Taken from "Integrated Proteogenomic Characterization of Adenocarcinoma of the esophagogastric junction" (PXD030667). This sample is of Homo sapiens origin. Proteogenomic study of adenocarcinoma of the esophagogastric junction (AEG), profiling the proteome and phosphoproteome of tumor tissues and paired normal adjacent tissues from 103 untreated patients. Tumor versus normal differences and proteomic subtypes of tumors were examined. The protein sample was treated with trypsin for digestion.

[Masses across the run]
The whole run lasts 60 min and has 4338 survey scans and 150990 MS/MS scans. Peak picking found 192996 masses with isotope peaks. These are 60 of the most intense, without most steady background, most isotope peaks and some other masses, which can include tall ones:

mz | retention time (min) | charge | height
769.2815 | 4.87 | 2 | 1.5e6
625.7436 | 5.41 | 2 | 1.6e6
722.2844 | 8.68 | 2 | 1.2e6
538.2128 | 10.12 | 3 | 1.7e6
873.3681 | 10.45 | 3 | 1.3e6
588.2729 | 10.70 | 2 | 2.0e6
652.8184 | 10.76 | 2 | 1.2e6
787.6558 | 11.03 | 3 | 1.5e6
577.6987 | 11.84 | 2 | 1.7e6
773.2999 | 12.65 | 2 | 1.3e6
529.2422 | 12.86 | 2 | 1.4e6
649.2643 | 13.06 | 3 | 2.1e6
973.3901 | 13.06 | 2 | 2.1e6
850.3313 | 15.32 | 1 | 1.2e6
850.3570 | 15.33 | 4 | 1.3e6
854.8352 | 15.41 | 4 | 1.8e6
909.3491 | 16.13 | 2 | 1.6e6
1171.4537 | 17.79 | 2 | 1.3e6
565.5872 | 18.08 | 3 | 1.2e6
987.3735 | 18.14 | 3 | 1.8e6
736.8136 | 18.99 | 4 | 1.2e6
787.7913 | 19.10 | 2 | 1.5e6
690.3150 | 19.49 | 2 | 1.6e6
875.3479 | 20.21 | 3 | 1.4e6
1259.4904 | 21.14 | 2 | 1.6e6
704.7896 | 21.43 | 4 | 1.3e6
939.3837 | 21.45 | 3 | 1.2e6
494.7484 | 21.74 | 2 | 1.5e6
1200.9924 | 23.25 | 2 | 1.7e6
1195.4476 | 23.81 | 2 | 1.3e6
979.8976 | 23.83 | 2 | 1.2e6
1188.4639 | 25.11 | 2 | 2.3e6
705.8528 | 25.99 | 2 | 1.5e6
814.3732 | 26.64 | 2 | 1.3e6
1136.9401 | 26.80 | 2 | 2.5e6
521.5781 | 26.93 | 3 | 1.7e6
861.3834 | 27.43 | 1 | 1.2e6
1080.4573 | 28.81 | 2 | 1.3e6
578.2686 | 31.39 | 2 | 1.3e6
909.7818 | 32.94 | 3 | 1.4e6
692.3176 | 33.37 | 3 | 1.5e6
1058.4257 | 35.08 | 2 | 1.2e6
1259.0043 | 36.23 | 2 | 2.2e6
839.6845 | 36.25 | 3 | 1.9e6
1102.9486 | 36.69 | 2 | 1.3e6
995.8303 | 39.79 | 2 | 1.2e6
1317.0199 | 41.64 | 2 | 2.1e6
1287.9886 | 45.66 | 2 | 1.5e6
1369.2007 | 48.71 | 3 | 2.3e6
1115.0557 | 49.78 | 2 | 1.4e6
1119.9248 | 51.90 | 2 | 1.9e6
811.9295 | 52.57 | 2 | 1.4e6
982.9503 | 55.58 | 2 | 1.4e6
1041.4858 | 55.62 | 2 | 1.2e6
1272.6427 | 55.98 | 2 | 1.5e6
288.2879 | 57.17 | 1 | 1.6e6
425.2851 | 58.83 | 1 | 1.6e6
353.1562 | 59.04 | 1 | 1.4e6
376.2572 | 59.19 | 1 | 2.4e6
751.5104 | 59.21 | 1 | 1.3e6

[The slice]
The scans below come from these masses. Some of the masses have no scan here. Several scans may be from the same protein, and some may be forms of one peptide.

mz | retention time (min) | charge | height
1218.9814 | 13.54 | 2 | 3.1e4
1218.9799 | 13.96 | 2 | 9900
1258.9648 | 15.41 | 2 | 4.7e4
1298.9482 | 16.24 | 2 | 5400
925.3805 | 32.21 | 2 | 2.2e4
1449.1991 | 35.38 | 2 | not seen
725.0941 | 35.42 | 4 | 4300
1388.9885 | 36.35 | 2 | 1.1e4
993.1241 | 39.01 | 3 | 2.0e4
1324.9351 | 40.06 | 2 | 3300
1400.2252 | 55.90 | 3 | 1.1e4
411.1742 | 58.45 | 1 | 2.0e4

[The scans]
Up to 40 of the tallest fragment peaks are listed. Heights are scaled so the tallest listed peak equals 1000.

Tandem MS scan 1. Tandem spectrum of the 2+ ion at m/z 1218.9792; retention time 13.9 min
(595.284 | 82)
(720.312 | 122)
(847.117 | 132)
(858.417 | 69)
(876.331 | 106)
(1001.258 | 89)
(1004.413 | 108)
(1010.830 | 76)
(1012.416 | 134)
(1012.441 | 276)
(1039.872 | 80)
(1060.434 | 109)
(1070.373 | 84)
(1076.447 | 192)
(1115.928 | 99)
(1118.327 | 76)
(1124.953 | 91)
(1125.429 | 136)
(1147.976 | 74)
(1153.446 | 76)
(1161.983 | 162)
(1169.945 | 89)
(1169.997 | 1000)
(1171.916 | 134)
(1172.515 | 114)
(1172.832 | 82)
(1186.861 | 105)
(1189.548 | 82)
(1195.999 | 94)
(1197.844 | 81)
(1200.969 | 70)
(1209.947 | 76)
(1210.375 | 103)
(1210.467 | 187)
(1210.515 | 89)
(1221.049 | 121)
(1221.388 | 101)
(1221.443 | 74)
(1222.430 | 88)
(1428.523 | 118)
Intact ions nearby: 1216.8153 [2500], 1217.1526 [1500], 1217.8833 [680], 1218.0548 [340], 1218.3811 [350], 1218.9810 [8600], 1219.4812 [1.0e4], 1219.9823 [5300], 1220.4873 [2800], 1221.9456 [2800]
Plausible peptides:
1. STPESGDSDKES[Phospho]VGSSSTSNEGGR 0.15
2. STPESGDSDKESVGSSSTS[Phospho]NEGGR 0.10
3. STPESGDSDKESVGS[Phospho]SSTSNEGGR 0.10
4. STPESGDSDKESVGSSS[Phospho]TSNEGGR 0.10
The peaks do not settle the modification site.
Protein: OTU domain-containing protein 7B (OTUD7B, Q6GQQ9), if the peptide is right
Ions assigned for the first candidate: y22^2+ (1124.953) | b9 (876.331) | b10 (1004.413) | y22-H2O^2+ (1115.928) | parent-H3PO4^2+ (1169.997) | parent-NH3^2+ (1210.467)

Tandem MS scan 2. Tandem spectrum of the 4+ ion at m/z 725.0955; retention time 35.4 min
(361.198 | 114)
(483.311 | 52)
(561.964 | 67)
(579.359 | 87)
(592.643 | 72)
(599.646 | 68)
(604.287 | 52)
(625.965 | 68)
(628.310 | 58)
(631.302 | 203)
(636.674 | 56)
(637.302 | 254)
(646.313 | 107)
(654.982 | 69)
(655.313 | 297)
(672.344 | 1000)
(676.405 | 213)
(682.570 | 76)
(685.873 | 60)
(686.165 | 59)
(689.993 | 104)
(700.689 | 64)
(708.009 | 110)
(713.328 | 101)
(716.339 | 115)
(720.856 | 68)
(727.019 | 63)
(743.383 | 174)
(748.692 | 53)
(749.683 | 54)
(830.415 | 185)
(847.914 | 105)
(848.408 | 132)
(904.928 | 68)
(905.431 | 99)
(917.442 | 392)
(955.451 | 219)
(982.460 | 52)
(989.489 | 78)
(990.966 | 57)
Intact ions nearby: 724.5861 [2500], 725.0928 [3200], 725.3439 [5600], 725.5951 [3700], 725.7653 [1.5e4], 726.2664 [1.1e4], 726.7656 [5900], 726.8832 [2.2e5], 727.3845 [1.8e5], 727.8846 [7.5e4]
Plausible peptides:
1. SSS[Phospho]PALKPKPNPPSPENTASSAPVDWR 0.40
2. SSSPALKPKPNPPS[Phospho]PENTASSAPVDWR 0.30
3. SS[Phospho]SPALKPKPNPPSPENTASSAPVDWR 0.10
4. S[Phospho]SSPALKPKPNPPSPENTASSAPVDWR 0.05
The peaks do not settle the modification site.
Protein: Uncharacterized protein C6orf132 (C6orf132, Q5T0Z8)
Ions assigned for the first candidate: y2 (361.198) | y5 (672.344) | y6 (743.383) | y7 (830.415) | y8 (917.442) | b16^2+ (847.914) | b17^2+ (904.928) | b18^2+ (955.451) | b18^3+ (637.302) | b19^2+ (990.966) | b20^3+ (689.993) | y5-NH3 (655.313) | b14-H3PO4^2+ (685.873) | b19-NH3^2+ (982.460) | parent-NH3^4+ (720.856) | b16^2+ isotope (848.408) | b17^2+ isotope (905.431)

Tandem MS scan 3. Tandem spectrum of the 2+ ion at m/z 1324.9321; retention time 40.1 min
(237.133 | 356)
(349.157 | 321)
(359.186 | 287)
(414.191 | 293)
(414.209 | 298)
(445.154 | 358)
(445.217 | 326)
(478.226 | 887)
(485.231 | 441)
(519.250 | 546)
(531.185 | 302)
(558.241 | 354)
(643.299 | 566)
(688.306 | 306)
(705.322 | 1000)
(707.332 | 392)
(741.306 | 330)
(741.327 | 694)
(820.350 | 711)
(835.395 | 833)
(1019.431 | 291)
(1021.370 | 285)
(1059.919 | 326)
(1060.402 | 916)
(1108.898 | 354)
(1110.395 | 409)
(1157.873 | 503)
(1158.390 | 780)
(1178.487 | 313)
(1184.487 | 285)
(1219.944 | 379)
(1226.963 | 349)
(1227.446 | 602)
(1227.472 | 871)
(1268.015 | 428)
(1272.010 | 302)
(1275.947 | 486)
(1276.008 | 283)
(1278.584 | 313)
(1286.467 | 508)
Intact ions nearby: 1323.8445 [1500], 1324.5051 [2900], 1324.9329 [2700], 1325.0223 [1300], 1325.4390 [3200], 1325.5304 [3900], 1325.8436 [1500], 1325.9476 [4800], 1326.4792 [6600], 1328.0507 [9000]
Plausible peptides:
1. VHPYEDS[Phospho]DS[Phospho]S[Phospho]EDEVDWQDTR 0.70
Protein: Serine/threonine-protein kinase RIO3 (RIOK3, O14730), if the peptide is right
Ions assigned: y4 (519.250) | y5 (705.322) | y6 (820.350) | b2 (237.133) | b6 (741.327) | y5-NH3 (688.306) | y18-H3PO4^2+ (1157.873) | parent-H3PO4^2+ (1275.947)

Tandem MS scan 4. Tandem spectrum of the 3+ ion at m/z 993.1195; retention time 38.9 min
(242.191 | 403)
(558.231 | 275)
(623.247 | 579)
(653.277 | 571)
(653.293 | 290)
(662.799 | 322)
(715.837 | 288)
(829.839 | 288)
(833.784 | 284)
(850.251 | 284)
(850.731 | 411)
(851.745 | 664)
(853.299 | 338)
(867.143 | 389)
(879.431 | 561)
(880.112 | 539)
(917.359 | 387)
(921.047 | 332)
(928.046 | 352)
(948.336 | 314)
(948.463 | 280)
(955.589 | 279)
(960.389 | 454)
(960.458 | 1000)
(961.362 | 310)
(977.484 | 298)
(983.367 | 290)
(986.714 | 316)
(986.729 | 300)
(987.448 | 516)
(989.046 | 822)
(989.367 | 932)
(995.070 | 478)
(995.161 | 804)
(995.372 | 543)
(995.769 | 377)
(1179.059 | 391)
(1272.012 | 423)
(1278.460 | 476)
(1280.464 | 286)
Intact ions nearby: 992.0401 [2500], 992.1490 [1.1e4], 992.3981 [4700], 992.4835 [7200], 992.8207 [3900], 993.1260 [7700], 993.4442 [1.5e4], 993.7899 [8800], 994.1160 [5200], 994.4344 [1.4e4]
Plausible peptides: unassigned

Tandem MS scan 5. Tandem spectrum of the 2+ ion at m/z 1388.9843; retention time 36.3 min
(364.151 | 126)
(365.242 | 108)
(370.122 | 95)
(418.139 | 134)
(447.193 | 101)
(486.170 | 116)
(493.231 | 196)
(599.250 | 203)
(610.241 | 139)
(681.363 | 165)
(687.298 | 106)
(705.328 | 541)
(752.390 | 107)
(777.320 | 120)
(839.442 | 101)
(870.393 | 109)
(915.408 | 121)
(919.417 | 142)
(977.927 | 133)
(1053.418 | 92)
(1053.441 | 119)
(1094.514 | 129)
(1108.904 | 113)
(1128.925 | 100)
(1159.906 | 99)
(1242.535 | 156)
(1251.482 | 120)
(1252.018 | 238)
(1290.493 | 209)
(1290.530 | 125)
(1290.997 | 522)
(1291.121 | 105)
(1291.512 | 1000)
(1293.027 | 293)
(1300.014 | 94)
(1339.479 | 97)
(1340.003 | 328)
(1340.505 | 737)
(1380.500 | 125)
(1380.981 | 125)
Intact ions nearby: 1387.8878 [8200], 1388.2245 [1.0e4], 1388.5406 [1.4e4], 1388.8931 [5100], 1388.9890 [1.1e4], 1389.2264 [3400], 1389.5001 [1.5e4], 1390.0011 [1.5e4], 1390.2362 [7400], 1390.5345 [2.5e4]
Plausible peptides:
1. KVHPYEDS[Phospho]DS[Phospho]S[Phospho]EDEVDWQDTR 0.15
2. KVHPY[Phospho]EDSDS[Phospho]S[Phospho]EDEVDWQDTR 0.10
3. KVHPY[Phospho]EDS[Phospho]DSS[Phospho]EDEVDWQDTR 0.05
4. KVHPY[Phospho]EDS[Phospho]DS[Phospho]SEDEVDWQDTR 0.05
The peaks do not settle the modification site.
Protein: Serine/threonine-protein kinase RIO3 (RIOK3, O14730), if the peptide is right
Ions assigned for the first candidate: y5 (705.328) | y7 (919.417) | parent-H3PO4^2+ (1340.003) | parent-NH3^2+ (1380.500) | parent-H3PO4^2+ isotope (1340.505)

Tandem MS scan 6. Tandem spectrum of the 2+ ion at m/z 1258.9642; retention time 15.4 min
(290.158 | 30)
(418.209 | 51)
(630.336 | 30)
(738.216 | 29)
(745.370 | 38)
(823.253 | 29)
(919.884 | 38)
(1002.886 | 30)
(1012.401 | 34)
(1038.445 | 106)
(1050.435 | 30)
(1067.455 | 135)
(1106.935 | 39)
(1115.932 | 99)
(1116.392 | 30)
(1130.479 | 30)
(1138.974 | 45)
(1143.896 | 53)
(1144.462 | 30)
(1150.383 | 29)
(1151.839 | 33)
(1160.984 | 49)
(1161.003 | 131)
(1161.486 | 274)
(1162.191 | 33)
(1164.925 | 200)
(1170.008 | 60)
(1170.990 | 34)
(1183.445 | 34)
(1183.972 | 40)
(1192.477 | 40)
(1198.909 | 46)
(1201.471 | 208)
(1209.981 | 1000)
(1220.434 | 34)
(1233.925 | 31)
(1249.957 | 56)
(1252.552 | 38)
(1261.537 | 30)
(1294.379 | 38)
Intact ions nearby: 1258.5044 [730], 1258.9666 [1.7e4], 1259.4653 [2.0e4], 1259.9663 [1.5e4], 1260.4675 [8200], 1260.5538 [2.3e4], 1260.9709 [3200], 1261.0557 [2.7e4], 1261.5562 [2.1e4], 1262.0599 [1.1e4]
Plausible peptides:
1. STPES[Phospho]GDSDKES[Phospho]VGSSSTSNEGGR 0.25
2. STPESGDS[Phospho]DKES[Phospho]VGSSSTSNEGGR 0.15
3. STPES[Phospho]GDS[Phospho]DKESVGSSSTSNEGGR 0.10
The peaks do not settle the modification site.
Protein: OTU domain-containing protein 7B (OTUD7B, Q6GQQ9), if the peptide is right
Ions assigned for the first candidate: y4 (418.209) | y11 (1038.445) | y21^2+ (1116.392) | y22^2+ (1164.925) | y20-H3PO4^2+ (1002.886) | y22-H3PO4^2+ (1115.932) | b8-H2O (823.253) | parent-H3PO4^2+ (1209.981) | parent-H2O^2+ (1249.957)

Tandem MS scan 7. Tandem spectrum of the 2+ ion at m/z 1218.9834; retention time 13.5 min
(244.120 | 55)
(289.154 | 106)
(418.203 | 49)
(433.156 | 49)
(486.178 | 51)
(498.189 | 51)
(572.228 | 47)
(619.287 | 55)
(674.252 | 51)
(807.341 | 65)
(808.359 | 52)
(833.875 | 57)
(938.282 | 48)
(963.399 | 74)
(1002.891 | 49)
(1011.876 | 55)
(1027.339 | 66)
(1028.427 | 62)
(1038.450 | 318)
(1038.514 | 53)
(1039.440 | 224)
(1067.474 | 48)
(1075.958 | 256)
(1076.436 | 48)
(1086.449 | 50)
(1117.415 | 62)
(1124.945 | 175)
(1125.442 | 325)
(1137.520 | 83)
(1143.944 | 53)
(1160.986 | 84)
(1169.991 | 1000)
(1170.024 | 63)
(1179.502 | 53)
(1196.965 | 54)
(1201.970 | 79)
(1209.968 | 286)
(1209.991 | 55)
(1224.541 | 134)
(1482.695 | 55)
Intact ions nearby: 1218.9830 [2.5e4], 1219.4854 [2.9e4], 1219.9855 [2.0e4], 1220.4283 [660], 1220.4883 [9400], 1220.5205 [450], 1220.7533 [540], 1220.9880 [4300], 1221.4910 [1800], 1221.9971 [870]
Plausible peptides:
1. STPESGDS[Phospho]DKESVGSSSTSNEGGR 0.75
2. STPES[Phospho]GDSDKESVGSSSTSNEGGR 0.15
The peaks do not settle the modification site.
Protein: OTU domain-containing protein 7B (OTUD7B, Q6GQQ9)
Ions assigned for the first candidate: y4 (418.203) | y6 (619.287) | y11 (1038.450) | y12 (1137.520) | y13 (1224.541) | y21^2+ (1076.436) | y22^2+ (1124.945) | b7 (674.252) | y10-H2O (963.399) | y20-H2O^2+ (1002.891) | y22-H3PO4^2+ (1075.958) | b9-H2O (938.282) | parent-H3PO4^2+ (1169.991) | parent-H2O^2+ (1209.991) | y22^2+ isotope (1125.442)

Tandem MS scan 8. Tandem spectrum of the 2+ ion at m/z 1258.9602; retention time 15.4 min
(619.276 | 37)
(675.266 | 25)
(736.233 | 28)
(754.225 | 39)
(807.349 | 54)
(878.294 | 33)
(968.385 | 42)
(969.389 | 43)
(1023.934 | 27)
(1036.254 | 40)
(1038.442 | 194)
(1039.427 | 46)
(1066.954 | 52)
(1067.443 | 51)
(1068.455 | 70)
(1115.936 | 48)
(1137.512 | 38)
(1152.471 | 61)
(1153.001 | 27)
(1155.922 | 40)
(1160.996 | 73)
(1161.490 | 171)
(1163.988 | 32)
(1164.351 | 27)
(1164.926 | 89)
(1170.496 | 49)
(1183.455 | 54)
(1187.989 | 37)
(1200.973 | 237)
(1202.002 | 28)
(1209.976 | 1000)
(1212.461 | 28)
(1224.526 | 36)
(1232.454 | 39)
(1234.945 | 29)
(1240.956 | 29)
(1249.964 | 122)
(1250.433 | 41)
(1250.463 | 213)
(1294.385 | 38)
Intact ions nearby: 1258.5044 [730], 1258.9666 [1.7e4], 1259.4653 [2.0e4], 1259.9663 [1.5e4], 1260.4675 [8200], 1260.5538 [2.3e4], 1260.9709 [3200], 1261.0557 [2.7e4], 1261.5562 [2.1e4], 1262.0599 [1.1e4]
Plausible peptides:
1. STPES[Phospho]GDS[Phospho]DKESVGSSSTSNEGGR 0.75
2. STPES[Phospho]GDSDKES[Phospho]VGSSSTSNEGGR 0.05
The peaks do not settle the modification site.
Protein: OTU domain-containing protein 7B (OTUD7B, Q6GQQ9), if the peptide is right
Ions assigned for the first candidate: y6 (619.276) | y8 (807.349) | y11 (1038.442) | y12 (1137.512) | y13 (1224.526) | y19^2+ (968.385) | y22^2+ (1164.926) | b7 (754.225) | b9 (1036.254) | b10 (1164.351) | y22-H3PO4^2+ (1115.936) | y22-H2O^2+ (1155.922) | parent-H3PO4^2+ (1209.976) | parent-H2O^2+ (1249.964) | parent-NH3^2+ (1250.463)

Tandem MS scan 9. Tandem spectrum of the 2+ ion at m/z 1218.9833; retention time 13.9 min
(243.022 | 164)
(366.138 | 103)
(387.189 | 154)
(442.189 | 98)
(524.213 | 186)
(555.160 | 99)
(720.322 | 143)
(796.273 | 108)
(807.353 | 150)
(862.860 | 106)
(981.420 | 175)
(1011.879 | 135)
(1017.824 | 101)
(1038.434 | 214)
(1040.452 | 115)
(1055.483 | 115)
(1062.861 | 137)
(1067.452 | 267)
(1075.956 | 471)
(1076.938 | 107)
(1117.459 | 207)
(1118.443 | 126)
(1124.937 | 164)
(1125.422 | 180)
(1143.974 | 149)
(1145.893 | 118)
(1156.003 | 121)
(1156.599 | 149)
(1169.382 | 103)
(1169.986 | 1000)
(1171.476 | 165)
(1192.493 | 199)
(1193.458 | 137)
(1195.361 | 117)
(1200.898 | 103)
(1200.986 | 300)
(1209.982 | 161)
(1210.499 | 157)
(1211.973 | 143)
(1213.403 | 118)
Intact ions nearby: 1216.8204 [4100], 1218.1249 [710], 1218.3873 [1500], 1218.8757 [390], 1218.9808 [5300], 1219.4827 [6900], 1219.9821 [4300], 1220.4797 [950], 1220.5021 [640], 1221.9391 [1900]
Plausible peptides:
1. STPESGDS[Phospho]DKESVGSSSTSNEGGR 0.40
2. STPESGDSDKES[Phospho]VGSSSTSNEGGR 0.30
3. STPES[Phospho]GDSDKESVGSSSTSNEGGR 0.15
The peaks do not settle the modification site.
Protein: OTU domain-containing protein 7B (OTUD7B, Q6GQQ9)
Ions assigned for the first candidate: y7 (720.322) | y8 (807.353) | y10 (981.420) | y11 (1038.434) | y20^2+ (1011.879) | y22^2+ (1124.937) | b11 (1213.403) | y22-H3PO4^2+ (1075.956) | parent-H3PO4^2+ (1169.986) | parent-H2O^2+ (1209.982)

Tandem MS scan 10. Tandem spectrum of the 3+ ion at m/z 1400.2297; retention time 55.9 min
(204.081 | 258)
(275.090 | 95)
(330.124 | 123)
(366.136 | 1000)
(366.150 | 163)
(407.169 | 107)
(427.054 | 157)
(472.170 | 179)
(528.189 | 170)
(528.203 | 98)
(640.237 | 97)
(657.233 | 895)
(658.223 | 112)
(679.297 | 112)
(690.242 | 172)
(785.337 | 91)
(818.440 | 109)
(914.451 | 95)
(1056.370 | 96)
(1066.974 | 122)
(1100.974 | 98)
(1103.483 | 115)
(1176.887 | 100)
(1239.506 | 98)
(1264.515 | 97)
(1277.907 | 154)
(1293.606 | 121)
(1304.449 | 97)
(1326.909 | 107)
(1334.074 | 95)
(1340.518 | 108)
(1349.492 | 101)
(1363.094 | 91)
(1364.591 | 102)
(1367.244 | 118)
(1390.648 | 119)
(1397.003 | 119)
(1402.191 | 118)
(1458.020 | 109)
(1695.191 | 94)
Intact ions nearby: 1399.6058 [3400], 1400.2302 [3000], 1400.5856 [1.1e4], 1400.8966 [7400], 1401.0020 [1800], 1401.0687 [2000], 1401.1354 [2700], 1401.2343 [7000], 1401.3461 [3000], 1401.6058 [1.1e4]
Plausible peptides: no peptide assigned

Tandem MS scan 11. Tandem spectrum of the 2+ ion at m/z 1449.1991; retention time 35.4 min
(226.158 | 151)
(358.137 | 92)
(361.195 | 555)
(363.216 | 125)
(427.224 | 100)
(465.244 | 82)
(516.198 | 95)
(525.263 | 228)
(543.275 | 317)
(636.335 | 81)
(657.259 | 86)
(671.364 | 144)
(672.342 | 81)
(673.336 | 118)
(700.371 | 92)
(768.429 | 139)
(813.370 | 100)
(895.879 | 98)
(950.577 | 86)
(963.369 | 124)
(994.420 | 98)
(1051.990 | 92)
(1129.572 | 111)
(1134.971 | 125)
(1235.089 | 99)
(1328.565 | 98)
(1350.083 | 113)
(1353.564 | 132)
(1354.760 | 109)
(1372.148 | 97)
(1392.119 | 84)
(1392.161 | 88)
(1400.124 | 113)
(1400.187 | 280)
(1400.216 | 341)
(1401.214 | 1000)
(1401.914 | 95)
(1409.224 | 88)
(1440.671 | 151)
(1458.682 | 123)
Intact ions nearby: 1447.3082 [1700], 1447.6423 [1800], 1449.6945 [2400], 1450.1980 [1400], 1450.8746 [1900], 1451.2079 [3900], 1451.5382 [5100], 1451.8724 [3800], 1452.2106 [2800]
Plausible peptides:
1. SSSPALKPKPNPPSPENTASS[Phospho]APVDWR 0.20
2. SSSPALKPKPNPPSPENTAS[Phospho]SAPVDWR 0.15
3. SSSPALKPKPNPPS[Phospho]PENTASSAPVDWR 0.15
4. SSSPALKPKPNPPSPENT[Phospho]ASSAPVDWR 0.05
The peaks do not settle the modification site.
Protein: Uncharacterized protein C6orf132 (C6orf132, Q5T0Z8), if the peptide is right
Ions assigned for the first candidate: y2 (361.195) | y5 (672.342) | y16^2+ (895.879) | b6 (543.275) | b7 (671.364) | b8 (768.429) | b6-H2O (525.263) | parent-H3PO4^2+ (1400.216) | parent-NH3^2+ (1440.671)

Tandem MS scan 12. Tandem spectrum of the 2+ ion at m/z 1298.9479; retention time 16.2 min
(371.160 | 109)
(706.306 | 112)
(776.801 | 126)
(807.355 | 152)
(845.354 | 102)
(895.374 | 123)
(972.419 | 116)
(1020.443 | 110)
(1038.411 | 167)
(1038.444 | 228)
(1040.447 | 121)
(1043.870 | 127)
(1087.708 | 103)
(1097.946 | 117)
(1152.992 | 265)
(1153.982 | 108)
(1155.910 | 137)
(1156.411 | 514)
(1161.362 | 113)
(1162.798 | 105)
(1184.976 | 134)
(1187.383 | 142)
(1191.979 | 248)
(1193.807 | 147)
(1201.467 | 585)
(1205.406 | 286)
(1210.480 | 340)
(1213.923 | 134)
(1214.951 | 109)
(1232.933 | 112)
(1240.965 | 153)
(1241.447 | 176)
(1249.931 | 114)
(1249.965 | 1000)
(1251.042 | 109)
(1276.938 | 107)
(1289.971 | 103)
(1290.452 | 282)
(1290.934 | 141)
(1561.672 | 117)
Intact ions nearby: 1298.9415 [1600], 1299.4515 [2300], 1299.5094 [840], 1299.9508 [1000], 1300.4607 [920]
Plausible peptides:
1. S[Phospho]T[Phospho]PESGDSDKES[Phospho]VGSSSTSNEGGR 0.15
2. S[Phospho]TPESGDS[Phospho]DKES[Phospho]VGSSSTSNEGGR 0.10
3. S[Phospho]TPES[Phospho]GDSDKES[Phospho]VGSSSTSNEGGR 0.05
4. ST[Phospho]PESGDS[Phospho]DKES[Phospho]VGSSSTSNEGGR 0.05
The peaks do not settle the modification site.
Protein: OTU domain-containing protein 7B (OTUD7B, Q6GQQ9), if the peptide is right
Ions assigned for the first candidate: y8 (807.355) | y11 (1038.444) | y15 (1561.672) | y11-H2O (1020.443) | parent-H3PO4^2+ (1249.965) | parent-H2O^2+ (1289.971) | parent-NH3^2+ (1290.452)

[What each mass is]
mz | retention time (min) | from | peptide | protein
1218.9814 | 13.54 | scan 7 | STPESGDS[Phospho]DKESVGSSSTSNEGGR (site uncertain) | OTUD7B
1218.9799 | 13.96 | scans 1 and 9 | STPESGDS[Phospho]DKESVGSSSTSNEGGR (site uncertain) | OTUD7B
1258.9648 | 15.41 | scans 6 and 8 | STPES[Phospho]GDS[Phospho]DKESVGSSSTSNEGGR (uncertain) | OTUD7B, if the peptide is right
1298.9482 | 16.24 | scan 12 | S[Phospho]T[Phospho]PESGDSDKES[Phospho]VGSSSTSNEGGR (only a guess) | OTUD7B, if the peptide is right
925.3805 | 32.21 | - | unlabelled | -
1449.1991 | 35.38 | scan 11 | SSSPALKPKPNPPSPENTASS[Phospho]APVDWR (only a guess) | C6orf132, if the peptide is right
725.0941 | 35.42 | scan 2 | SSS[Phospho]PALKPKPNPPSPENTASSAPVDWR (site uncertain) | C6orf132
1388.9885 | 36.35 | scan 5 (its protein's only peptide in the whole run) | KVHPYEDS[Phospho]DS[Phospho]S[Phospho]EDEVDWQDTR (only a guess) | RIOK3, if the peptide is right (rests on one peptide)
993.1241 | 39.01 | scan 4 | unlabelled | -
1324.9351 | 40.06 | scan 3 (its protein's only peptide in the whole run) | VHPYEDS[Phospho]DS[Phospho]S[Phospho]EDEVDWQDTR (uncertain) | RIOK3, if the peptide is right (rests on one peptide)
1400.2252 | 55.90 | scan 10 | unlabelled | -
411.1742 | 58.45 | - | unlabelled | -